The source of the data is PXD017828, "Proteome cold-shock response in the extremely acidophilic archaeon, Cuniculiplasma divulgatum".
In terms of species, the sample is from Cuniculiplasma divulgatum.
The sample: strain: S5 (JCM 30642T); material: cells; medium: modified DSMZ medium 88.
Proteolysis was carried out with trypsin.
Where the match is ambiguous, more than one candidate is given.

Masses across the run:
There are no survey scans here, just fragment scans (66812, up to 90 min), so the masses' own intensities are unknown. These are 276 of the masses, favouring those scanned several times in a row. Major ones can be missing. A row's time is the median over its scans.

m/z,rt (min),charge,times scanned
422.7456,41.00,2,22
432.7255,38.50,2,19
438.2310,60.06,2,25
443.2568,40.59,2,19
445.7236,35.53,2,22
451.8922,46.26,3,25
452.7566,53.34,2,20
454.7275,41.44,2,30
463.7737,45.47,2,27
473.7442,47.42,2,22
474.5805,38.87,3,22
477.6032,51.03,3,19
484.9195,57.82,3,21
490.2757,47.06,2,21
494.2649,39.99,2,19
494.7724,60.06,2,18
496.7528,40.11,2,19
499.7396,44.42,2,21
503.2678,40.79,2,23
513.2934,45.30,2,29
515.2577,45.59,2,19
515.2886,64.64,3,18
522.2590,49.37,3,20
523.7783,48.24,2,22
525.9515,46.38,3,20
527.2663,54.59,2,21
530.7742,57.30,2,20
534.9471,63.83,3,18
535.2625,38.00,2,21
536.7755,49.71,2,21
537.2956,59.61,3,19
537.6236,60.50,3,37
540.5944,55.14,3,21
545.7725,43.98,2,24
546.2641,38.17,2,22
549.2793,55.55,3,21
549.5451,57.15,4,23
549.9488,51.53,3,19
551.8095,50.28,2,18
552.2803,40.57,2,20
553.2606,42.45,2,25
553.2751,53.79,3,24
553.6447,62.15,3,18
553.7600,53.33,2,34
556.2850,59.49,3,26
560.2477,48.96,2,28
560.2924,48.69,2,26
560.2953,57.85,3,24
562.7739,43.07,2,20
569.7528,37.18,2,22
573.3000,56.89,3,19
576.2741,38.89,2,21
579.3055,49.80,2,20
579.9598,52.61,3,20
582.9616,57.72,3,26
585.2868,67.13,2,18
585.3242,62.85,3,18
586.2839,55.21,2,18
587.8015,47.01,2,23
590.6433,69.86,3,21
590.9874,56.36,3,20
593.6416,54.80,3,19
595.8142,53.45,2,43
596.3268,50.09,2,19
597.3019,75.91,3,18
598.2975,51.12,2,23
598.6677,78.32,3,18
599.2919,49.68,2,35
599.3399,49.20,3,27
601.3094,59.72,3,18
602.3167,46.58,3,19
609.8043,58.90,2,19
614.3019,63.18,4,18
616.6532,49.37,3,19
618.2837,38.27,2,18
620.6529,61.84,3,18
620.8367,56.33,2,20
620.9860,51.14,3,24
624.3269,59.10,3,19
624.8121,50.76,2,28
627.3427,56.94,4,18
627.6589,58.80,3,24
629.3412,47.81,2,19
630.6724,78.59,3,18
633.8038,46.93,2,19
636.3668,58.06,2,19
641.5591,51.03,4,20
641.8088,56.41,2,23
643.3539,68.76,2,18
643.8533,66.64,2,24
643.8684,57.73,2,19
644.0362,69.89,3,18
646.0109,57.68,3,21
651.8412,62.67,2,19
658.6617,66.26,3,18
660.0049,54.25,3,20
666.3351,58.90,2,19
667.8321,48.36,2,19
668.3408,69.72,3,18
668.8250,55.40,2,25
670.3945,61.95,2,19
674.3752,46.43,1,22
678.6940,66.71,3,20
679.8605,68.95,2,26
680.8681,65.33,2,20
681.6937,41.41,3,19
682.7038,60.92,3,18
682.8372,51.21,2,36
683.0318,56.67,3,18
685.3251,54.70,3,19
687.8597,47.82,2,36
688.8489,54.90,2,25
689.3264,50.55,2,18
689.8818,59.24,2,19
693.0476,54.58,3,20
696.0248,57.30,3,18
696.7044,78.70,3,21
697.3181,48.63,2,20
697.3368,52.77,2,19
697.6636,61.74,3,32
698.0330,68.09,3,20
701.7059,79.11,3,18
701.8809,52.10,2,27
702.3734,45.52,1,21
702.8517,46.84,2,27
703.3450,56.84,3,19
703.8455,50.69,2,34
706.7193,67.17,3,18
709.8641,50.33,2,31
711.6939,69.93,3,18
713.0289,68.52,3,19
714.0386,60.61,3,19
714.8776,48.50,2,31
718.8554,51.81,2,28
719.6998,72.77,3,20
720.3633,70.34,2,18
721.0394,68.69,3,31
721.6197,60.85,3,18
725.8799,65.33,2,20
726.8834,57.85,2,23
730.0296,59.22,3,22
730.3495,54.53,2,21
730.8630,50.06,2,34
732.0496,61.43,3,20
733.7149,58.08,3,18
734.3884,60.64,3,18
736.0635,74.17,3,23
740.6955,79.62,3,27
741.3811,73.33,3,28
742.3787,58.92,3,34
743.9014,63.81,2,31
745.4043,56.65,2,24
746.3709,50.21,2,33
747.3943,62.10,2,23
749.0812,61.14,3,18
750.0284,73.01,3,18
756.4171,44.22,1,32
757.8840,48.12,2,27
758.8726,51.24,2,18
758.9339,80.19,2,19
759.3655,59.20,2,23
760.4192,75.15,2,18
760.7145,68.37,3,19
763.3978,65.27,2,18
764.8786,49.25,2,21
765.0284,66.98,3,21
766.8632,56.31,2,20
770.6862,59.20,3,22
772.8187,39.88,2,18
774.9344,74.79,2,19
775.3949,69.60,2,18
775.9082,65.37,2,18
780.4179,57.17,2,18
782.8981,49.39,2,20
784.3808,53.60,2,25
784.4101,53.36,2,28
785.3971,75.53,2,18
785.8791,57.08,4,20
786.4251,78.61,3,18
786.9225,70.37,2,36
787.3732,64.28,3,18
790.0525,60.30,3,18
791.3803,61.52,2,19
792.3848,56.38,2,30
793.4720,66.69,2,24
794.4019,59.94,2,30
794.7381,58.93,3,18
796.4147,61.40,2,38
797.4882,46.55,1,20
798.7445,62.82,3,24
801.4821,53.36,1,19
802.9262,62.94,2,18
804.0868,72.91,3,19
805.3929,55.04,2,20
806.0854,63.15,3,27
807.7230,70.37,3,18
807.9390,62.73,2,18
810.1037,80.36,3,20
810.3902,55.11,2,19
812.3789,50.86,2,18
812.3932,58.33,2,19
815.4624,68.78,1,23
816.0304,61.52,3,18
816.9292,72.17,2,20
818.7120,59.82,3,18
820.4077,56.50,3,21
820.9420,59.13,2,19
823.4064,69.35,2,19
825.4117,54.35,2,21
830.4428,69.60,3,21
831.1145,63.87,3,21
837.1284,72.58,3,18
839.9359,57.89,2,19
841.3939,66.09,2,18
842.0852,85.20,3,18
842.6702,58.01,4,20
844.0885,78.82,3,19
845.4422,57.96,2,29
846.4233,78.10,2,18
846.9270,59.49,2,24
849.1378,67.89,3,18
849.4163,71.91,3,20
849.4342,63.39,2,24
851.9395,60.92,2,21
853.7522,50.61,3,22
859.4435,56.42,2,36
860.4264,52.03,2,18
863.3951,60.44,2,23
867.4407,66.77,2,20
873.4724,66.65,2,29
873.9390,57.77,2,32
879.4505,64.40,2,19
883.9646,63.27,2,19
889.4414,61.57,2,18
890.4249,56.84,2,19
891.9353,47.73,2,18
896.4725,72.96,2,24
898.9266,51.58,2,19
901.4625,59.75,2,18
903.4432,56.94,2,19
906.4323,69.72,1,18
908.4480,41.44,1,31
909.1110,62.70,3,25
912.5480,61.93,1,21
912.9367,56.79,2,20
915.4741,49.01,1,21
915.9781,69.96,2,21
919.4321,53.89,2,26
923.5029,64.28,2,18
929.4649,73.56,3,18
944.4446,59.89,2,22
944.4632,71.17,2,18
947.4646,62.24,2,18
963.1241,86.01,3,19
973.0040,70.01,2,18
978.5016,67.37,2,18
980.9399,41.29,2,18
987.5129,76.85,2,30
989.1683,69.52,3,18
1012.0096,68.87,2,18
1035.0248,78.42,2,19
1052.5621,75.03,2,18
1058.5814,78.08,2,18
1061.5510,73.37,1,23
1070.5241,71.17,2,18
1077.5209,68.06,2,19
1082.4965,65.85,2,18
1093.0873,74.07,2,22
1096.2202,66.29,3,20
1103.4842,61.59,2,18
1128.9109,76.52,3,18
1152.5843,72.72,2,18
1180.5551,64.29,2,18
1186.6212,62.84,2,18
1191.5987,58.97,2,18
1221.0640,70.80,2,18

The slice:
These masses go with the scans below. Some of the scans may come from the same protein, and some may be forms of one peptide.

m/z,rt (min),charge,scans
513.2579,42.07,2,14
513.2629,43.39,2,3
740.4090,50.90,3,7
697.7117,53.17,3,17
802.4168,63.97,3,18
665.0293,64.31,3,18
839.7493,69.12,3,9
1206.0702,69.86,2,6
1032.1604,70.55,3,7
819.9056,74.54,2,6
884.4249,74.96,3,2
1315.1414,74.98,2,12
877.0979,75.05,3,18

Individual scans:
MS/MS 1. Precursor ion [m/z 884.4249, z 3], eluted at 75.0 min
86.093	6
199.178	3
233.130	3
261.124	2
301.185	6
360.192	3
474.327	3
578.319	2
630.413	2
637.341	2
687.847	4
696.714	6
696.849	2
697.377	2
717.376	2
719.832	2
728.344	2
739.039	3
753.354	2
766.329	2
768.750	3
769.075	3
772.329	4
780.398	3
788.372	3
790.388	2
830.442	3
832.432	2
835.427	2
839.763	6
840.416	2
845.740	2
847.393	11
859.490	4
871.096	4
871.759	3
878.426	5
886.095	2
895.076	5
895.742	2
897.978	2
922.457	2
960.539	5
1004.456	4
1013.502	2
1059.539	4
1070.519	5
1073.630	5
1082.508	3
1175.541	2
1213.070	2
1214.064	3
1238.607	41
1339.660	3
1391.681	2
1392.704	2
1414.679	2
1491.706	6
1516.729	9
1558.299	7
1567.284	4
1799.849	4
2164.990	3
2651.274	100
Peak assignments: 199.178 = a2; 753.354 = y6-H2O; 878.426 = p-H2O+++; 1004.456 = y18++; 1013.502 = y8; 1070.519 = y9; 1082.508 = y20++; 1213.070 = y22++; 1238.607 = y11; 1339.660 = y12; 1799.849 = y16; 2651.274 = p
Potential peptides:
1. IINFGVGEPDFTTPAGEINYAFEK with a sodium ion in place of a proton (+21.982 Da) (unlocalised)	weak

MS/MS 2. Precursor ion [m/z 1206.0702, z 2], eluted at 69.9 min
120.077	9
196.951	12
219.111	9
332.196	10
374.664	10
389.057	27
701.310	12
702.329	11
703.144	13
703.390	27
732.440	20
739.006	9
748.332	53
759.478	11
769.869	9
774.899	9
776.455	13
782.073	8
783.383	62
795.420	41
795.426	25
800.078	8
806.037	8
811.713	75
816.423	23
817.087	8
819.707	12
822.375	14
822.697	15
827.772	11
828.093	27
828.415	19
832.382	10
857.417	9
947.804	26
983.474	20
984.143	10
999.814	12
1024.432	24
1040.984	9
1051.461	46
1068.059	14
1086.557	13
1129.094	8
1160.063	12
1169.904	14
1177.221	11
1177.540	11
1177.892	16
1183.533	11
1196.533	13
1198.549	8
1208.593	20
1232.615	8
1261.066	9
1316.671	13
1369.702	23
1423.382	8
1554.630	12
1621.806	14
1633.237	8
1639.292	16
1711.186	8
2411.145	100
Peak assignments: 219.111 = b2; 332.196 = b3; 748.332 = y6; 795.426 = b8-NH3; 1024.432 = y8; 1196.533 = y10; 1316.671 = b13; 1369.702 = b14-H2O; 2411.145 = p
Potential peptides:
1. FAIPLAQAGC(cam)SVTAFEPSEEMR	strong

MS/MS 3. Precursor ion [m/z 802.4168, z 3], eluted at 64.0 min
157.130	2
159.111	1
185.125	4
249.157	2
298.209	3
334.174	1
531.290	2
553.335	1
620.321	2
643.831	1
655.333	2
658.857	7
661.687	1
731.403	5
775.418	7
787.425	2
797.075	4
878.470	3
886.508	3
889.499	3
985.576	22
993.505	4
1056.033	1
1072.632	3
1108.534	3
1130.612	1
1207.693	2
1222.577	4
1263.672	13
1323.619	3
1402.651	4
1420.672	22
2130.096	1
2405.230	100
Peak assignments: 249.157 = a2; 334.174 = b3; 531.290 = y4; 731.403 = y6; 878.470 = y7; 886.508 = b8; 985.576 = b9; 993.505 = y8; 1056.033 = y19-H2O++; 1108.534 = y9; 1222.577 = y10; 1323.619 = y11; 1402.651 = y12-H2O; 1420.672 = y12; 2405.230 = p
Potential peptides:
1. IYGVKPVEVPTNDDFSLNLER	very strong

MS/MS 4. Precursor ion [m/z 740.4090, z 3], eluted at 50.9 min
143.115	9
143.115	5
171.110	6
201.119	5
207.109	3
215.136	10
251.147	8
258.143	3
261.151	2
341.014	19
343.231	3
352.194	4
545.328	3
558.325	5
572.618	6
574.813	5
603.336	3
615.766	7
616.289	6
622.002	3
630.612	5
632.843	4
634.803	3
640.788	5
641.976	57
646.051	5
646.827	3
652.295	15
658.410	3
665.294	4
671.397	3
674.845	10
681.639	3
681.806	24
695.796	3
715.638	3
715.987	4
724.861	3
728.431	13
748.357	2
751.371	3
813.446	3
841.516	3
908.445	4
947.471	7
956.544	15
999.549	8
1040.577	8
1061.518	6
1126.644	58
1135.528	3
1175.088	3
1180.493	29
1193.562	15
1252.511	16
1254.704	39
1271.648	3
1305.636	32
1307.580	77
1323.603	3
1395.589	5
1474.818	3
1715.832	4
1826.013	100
Peak assignments: 545.328 = y5; 574.813 = b10++; 622.002 = y17+++; 658.410 = y6; 724.861 = b13++
Potential peptides:
1. KINNNIHSLNADNIIVTPTK	weak

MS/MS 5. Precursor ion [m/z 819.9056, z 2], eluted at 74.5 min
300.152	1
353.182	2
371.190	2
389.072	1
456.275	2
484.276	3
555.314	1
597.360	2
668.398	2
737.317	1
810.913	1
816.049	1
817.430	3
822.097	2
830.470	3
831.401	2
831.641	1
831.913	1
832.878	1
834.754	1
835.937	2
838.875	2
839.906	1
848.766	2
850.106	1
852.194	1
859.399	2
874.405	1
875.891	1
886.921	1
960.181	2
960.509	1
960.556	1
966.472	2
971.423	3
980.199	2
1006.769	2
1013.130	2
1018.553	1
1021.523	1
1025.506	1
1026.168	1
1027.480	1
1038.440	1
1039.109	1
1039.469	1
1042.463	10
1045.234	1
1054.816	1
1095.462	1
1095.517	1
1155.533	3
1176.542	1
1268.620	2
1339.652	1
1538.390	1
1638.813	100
Peak assignments: 300.152 = b3; 353.182 = b4-H2O; 371.190 = b4; 484.276 = b5; 597.360 = b6; 668.398 = b7; 737.317 = y6; 810.913 = p-H2O++; 971.423 = y8; 1042.463 = y9; 1155.533 = y10; 1268.620 = y11; 1339.652 = y12; 1638.813 = p
Potential peptides:
1. EGIALLASFMDEQSK	strong

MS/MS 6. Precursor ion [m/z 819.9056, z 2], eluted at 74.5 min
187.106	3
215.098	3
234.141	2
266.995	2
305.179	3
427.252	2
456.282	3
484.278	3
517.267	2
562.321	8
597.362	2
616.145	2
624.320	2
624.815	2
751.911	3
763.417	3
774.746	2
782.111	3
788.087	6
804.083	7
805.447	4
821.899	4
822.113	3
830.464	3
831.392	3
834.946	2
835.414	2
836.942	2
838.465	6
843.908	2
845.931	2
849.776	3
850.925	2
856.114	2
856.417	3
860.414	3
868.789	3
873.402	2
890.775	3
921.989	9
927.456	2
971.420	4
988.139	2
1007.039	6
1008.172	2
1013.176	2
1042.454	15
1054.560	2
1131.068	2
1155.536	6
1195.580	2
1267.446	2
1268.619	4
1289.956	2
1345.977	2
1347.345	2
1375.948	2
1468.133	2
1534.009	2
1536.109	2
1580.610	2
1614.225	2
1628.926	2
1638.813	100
The same precursor as scan 5 and at about the same time. Shared peaks include scan 5's b5, b6, y8, y9, y10 and y11.
Peak assignments: 456.282 = a5; 484.278 = b5; 597.362 = b6; 971.420 = y8; 1042.454 = y9; 1155.536 = y10; 1268.619 = y11; 1638.813 = p
Potential peptides:
1. EGIALLASFMDEQSK	strong

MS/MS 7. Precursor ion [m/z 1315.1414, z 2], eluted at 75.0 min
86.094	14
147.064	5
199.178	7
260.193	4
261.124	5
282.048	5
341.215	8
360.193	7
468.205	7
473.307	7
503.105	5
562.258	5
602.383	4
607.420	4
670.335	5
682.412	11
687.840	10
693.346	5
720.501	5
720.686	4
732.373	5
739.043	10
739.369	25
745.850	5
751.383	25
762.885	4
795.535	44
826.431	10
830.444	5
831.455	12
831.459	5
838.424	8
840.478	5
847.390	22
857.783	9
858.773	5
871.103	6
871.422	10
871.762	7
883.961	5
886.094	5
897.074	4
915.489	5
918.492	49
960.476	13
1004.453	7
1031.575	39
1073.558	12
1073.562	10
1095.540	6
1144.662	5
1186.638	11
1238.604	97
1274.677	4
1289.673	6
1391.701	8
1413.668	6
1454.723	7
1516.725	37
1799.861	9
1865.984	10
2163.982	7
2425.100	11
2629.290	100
Peak assignments: 86.094 = L/I immonium; 199.178 = a2; 341.215 = b3; 670.335 = y12++; 830.444 = b8; 1238.604 = y11; 1391.701 = b13; 1799.861 = y16; 2629.290 = p
Potential peptides:
1. IINFGVGEPDFTTPAGEINYAFEK	weak

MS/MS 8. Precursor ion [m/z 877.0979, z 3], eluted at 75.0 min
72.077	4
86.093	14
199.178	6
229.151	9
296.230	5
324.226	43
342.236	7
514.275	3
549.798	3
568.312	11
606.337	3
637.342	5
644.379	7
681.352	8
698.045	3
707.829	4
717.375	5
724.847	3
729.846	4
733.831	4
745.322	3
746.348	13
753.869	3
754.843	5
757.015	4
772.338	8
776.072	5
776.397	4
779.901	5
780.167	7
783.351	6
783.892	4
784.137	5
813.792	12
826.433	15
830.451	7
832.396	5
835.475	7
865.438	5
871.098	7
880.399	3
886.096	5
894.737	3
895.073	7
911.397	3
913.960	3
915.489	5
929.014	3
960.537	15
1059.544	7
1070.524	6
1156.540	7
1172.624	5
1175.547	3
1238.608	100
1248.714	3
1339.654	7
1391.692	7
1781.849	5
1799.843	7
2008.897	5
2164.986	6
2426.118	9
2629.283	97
Peak assignments: 199.178 = a2; 644.379 = b6; 830.451 = b8; 871.098 = p-H2O+++; 1070.524 = y9; 1238.608 = y11; 1339.654 = y12; 1391.692 = b13; 1781.849 = y16-H2O; 1799.843 = y16; 2629.283 = p
Potential peptides:
1. IINFGVGEPDFTTPAGEINYAFEK	weak

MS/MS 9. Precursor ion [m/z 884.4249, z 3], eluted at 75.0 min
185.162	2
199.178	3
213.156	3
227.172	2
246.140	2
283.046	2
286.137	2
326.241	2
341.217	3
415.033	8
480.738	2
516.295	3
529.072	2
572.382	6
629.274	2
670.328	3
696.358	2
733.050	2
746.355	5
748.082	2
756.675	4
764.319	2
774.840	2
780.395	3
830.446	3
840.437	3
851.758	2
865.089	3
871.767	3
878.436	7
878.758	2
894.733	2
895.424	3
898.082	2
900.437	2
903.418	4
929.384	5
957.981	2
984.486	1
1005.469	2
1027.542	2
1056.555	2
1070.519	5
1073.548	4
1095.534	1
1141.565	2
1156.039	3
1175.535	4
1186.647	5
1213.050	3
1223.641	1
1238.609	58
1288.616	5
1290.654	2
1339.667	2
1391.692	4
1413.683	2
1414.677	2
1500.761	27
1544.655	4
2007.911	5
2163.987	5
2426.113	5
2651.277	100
Peak assignments: 199.178 = a2; 227.172 = b2; 341.217 = b3; 670.328 = y12++; 878.436 = p-H2O+++; 878.758 = p-NH3+++; 900.437 = y16++; 1070.519 = y9; 1141.565 = y10; 1156.039 = y21++; 1213.050 = y22++; 1238.609 = y11; 1339.667 = y12; 1413.683 = b13; 1414.677 = b13 M+1; 2007.911 = y18; 2163.987 = y20; 2651.277 = p
Potential peptides:
1. IINFGVGEPDFTTPAGEINYAFEK + a sodium ion in place of a proton (+21.982 Da) (site open)	weak

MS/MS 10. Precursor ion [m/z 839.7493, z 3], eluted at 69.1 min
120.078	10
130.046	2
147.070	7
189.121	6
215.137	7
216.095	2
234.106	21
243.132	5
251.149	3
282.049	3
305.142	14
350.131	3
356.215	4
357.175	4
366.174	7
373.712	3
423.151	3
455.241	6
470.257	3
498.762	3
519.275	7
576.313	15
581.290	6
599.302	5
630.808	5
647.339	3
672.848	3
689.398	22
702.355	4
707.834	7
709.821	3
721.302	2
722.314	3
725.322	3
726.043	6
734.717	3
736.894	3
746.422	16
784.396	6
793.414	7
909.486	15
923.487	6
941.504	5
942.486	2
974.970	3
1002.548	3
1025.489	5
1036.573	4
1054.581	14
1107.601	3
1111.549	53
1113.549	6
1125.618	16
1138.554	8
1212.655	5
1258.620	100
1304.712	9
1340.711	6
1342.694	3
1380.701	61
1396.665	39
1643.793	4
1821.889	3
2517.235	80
Peak assignments: 357.175 = b3; 470.257 = b4; 974.970 = y17++; 1138.554 = y20++; 2517.235 = p
Potential peptides:
1. IQDIVEMDPEMNHTILISGFSK	weak

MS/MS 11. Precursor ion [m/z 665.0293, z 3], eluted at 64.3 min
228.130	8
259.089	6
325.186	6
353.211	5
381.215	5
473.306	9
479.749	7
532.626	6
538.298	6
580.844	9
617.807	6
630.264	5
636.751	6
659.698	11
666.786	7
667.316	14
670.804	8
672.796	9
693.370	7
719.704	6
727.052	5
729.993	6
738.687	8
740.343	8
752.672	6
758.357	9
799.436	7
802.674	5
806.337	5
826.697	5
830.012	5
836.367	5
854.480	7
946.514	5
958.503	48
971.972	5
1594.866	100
Peak assignments: 325.186 = internal LPN; 381.215 = b4-H2O; 473.306 = y4; 538.298 = internal PNINV; 854.480 = y15++; 958.503 = y8; 1594.866 = y14
Potential peptides:
1. EGVLPNINVVPDSWPTKK	weak

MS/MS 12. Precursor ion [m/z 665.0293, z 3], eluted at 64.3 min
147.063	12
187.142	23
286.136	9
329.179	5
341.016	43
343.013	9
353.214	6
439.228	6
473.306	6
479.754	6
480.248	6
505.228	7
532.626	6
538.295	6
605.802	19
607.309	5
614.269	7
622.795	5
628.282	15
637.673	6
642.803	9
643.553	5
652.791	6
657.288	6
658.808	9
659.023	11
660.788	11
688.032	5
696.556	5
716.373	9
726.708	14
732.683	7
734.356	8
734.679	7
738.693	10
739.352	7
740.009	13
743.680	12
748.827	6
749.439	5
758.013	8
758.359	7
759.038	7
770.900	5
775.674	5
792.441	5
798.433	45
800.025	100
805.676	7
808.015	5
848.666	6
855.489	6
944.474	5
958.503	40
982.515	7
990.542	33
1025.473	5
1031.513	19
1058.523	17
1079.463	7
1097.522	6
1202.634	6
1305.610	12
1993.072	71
Peak assignments: 286.136 = b3; 473.306 = y4; 479.754 = y8++; 659.023 = p-H2O+++; 958.503 = y8; 1993.072 = p
Potential peptides:
1. EGVLPNINVVPDSWPTKK	weak

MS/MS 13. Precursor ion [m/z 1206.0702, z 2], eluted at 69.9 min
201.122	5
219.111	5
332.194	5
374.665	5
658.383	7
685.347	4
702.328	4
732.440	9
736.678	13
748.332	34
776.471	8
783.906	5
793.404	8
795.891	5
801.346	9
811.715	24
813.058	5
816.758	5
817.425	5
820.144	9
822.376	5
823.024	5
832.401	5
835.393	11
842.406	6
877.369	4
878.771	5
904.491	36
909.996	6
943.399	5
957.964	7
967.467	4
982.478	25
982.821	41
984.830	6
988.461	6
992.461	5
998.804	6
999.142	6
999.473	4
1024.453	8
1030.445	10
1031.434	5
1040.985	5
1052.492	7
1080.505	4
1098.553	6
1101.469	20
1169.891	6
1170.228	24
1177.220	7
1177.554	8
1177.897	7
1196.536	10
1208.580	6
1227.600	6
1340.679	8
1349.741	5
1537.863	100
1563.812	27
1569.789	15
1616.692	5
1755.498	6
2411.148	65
The same precursor as scan 2 and at about the same time. The peaks in common include scan 2's b2, b3, y6, y8 and y10.
Peak assignments: 219.111 = b2; 332.194 = b3; 748.332 = y6; 877.369 = y7; 1024.453 = y8; 1098.553 = b11-H2O; 1196.536 = y10; 2411.148 = p
Potential peptides:
1. FAIPLAQAGC(cam)SVTAFEPSEEMR	strong

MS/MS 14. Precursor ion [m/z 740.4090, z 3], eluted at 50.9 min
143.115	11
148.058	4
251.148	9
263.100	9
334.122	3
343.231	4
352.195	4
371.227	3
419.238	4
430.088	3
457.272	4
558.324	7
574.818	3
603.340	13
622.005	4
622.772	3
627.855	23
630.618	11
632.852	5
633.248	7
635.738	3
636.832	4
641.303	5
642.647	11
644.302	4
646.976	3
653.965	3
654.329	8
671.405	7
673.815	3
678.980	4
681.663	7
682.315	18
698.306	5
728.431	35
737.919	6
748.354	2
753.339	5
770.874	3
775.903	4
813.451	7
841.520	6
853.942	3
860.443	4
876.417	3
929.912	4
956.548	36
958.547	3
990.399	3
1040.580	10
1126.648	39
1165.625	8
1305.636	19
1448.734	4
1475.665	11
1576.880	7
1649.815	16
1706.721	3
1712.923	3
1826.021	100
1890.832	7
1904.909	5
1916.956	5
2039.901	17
Peak assignments: 574.818 = b10++; 622.005 = y17+++; 1448.734 = b13
Potential peptides:
1. KINNNIHSLNADNIIVTPTK	weak
2. NAQLFDMDFKPNRILIRK	very weak
The evidence is split between these peptides.

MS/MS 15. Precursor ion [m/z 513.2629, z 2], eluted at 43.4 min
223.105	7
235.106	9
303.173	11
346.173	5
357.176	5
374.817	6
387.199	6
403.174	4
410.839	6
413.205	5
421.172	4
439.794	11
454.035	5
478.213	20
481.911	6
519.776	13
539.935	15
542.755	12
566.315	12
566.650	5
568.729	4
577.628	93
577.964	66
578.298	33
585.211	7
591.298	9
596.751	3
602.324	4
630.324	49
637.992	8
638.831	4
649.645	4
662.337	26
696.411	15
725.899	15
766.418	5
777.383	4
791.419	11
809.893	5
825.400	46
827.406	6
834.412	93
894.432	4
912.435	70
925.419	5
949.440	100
Peak assignments: 346.173 = b3-H2O; 413.205 = y7++; 478.213 = y4; 591.298 = y5; 662.337 = y6; 825.400 = y7; 894.432 = y8-H2O; 912.435 = y8
Potential peptides:
1. ISYALSEDK	very strong

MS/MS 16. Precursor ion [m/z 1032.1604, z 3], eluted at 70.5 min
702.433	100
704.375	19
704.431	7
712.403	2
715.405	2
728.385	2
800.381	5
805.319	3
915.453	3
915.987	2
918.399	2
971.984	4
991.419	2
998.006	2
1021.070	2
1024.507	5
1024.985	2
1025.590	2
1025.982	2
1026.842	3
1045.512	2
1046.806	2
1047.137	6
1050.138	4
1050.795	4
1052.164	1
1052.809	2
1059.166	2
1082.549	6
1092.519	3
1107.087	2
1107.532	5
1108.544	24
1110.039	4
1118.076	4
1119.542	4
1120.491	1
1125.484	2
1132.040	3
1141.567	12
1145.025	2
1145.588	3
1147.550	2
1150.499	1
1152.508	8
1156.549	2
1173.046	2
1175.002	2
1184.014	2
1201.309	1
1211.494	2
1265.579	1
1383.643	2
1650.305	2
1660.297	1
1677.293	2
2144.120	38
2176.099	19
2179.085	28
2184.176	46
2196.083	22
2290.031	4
Peak assignments: 712.403 = b6; 805.319 = y7; 918.399 = y8; 1025.982 = y19++; 1141.567 = b10; 1152.508 = y10; 1265.579 = y11
Potential peptides:
1. LQQQTITC(cam)APSISQMAAIYALDDDESPK	strong

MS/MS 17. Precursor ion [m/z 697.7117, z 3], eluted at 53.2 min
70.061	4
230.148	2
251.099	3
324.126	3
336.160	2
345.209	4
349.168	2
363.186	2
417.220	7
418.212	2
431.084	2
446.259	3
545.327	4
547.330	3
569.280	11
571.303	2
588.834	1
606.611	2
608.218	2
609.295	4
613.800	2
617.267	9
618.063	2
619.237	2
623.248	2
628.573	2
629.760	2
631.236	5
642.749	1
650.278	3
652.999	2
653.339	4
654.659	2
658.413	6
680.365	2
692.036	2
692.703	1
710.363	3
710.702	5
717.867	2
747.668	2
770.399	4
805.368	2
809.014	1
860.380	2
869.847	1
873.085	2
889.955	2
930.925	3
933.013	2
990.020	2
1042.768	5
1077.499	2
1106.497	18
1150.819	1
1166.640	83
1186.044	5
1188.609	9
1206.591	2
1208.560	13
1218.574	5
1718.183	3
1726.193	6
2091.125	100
Peak assignments: 230.148 = y2-H2O; 345.209 = y3; 446.259 = y4; 545.327 = y5; 658.413 = y6; 692.036 = p-NH3+++; 1206.591 = b11; 2091.125 = p
Potential peptides:
1. INNNIHSLNADNIIVTPTK	strong

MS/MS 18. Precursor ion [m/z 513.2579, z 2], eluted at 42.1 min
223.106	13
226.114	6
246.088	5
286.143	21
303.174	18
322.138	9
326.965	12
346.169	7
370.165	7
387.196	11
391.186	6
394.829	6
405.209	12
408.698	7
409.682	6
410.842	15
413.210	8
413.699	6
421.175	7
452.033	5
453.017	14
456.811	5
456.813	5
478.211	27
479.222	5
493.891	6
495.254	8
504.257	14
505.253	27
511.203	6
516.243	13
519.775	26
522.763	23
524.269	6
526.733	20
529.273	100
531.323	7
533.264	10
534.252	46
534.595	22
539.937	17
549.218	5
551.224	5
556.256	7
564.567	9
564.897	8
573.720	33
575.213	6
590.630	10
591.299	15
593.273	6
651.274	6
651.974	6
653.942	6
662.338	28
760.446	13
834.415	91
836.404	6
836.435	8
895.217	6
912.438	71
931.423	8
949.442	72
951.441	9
Same precursor as scan 15. The peaks in common include that scan's y4, y5, y6, y7++ and y8.
Peak assignments: 391.186 = y3; 413.210 = y7++; 478.211 = y4; 504.257 = p-H2O++; 591.299 = y5; 662.338 = y6; 912.438 = y8
Potential peptides:
1. ISYALSEDK	very strong

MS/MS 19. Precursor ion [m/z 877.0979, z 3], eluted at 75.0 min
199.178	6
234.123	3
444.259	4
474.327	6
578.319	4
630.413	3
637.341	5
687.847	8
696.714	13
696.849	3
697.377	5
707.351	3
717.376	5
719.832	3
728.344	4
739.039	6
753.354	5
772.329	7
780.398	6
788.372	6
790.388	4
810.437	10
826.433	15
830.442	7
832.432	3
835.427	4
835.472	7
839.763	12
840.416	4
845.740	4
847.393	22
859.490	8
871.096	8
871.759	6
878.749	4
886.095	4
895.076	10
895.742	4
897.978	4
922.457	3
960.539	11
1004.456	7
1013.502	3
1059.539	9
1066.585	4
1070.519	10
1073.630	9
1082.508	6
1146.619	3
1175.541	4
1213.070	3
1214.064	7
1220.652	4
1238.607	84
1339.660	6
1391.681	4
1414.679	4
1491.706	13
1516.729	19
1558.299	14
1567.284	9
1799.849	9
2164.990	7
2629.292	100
Peak assignments: 199.178 = a2; 753.354 = y6-H2O; 830.442 = b8; 871.096 = p-H2O+++; 1013.502 = y8; 1070.519 = y9; 1238.607 = y11; 1339.660 = y12; 1391.681 = b13; 1799.849 = y16; 2629.292 = p
Potential peptides:
1. IINFGVGEPDFTTPAGEINYAFEK	weak

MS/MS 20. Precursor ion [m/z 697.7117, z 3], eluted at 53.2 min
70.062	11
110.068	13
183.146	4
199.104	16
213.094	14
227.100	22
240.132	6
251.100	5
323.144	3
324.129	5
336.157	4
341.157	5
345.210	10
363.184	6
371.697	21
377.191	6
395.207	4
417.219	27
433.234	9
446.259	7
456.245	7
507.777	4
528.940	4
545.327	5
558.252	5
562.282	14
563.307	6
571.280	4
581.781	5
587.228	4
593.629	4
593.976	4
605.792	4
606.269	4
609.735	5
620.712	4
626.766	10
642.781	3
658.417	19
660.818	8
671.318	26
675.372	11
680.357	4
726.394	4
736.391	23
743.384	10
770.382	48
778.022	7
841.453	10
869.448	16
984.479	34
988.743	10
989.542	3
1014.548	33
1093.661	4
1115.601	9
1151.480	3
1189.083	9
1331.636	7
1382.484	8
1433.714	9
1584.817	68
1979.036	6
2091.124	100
Same precursor as scan 17 and at about the same time. The peaks in common include that scan's y3, y4, y5 and y6.
Peak assignments: 345.210 = y3; 446.259 = y4; 545.327 = y5; 658.417 = y6; 660.818 = b12++; 1433.714 = b13; 2091.124 = p
Potential peptides:
1. INNNIHSLNADNIIVTPTK	strong

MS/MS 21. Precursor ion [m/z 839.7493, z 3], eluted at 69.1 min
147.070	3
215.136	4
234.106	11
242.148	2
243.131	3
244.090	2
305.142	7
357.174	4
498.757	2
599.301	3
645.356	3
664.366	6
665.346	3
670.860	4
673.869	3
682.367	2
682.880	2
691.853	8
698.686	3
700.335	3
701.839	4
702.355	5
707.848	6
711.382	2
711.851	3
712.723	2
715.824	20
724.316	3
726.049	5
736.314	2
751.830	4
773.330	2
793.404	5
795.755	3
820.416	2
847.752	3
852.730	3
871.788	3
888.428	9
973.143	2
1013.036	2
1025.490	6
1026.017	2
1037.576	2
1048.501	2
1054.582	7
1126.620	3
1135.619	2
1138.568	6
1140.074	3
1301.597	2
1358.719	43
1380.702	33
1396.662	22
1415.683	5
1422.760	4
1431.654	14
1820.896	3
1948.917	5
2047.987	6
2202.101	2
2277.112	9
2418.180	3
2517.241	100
Peak assignments: 242.148 = b2; 357.174 = b3; 665.346 = y12-H2O++; 1138.568 = y20++; 1301.597 = b11; 1948.917 = y17; 2047.987 = y18; 2517.241 = p
Potential peptides:
1. IQDIVEMDPEMNHTILISGFSK	weak

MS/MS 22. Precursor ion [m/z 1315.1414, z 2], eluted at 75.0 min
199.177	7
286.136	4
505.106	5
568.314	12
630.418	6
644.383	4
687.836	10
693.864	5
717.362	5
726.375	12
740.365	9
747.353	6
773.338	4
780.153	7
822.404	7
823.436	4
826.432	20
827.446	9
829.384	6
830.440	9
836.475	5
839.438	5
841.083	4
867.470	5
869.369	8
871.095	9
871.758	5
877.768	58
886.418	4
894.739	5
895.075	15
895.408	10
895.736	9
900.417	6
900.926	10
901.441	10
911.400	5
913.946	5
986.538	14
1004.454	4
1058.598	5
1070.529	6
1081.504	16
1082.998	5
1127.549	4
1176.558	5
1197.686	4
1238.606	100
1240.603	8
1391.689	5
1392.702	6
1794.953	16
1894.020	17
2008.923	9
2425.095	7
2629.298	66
Peak assignments: 199.177 = a2; 644.383 = b6; 830.440 = b8; 900.417 = y16++; 900.926 = y16++ M+1; 1070.529 = y9; 1238.606 = y11; 1391.689 = b13; 1392.702 = b13 M+1; 2629.298 = p
Potential peptides:
1. IINFGVGEPDFTTPAGEINYAFEK	weak

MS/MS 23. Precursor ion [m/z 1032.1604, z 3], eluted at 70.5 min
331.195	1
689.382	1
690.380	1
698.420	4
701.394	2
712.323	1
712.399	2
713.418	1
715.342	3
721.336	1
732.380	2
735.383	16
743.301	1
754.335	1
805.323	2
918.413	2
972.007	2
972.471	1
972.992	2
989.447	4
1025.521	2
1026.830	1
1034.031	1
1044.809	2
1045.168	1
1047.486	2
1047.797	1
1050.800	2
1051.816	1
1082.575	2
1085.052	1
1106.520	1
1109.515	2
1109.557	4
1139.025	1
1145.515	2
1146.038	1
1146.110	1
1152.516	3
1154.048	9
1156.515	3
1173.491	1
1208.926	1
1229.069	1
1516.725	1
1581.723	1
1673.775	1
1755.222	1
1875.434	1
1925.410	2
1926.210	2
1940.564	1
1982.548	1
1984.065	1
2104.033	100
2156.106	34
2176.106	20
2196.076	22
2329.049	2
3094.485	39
Same precursor as scan 16 and at about the same time. Shared peaks include scan 16's b6, y7, y8 and y10.
Peak assignments: 331.195 = y3; 712.399 = b6; 805.323 = y7; 918.413 = y8; 989.447 = y9; 1152.516 = y10; 3094.485 = p
Potential peptides:
1. LQQQTITC(cam)APSISQMAAIYALDDDESPK	weak

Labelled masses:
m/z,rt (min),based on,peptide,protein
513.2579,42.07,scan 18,ISYALSEDK,Aminotransferase (A0A1R4A6T1)
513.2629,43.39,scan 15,ISYALSEDK,Aminotransferase (A0A1R4A6T1)
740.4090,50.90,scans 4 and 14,KINNNIHSLNADNIIVTPTK (uncertain),"Aminotransferase (A0A1R4A6T1), if the peptide is right"
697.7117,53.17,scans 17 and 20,INNNIHSLNADNIIVTPTK,Aminotransferase (A0A1R4A6T1)
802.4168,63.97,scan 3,IYGVKPVEVPTNDDFSLNLER,Aminotransferase (A0A1R4A6T1)
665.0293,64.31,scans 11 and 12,EGVLPNINVVPDSWPTKK (uncertain),"SAM-dependent methyltransferase (A0A1N5WH18), if the peptide is right"
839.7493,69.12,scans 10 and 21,IQDIVEMDPEMNHTILISGFSK (uncertain),"Aminotransferase (A0A1R4A6T1), if the peptide is right"
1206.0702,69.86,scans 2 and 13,FAIPLAQAGC(cam)SVTAFEPSEEMR,SAM-dependent methyltransferase (A0A1N5WH18)
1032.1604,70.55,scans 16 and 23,LQQQTITC(cam)APSISQMAAIYALDDDESPK,Aminotransferase (A0A1R4A6T1)
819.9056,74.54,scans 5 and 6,EGIALLASFMDEQSK,Aminotransferase (A0A1R4A6T1)
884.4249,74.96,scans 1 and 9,IINFGVGEPDFTTPAGEINYAFEK with a sodium ion in place of a proton (+21.982 Da) (unlocalised) (only a guess),"Aminotransferase (A0A1R4A6T1), if the peptide is right"
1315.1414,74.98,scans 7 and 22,IINFGVGEPDFTTPAGEINYAFEK (uncertain),"Aminotransferase (A0A1R4A6T1), if the peptide is right"
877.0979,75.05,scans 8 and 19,IINFGVGEPDFTTPAGEINYAFEK (uncertain),"Aminotransferase (A0A1R4A6T1), if the peptide is right"

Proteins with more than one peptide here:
- Scans 3, 5, 6, 15, 16, 17, 18 and 20: 5 peptides of Aminotransferase (CPM_0809, A0A1R4A6T1). These scans cover residues 86-104, 137-157, 262-289, 364-372 and 375-389 of its 390 residues. Scans 1, 4, 7, 8, 9, 10, 14, 19, 21, 22 and 23 may belong here too.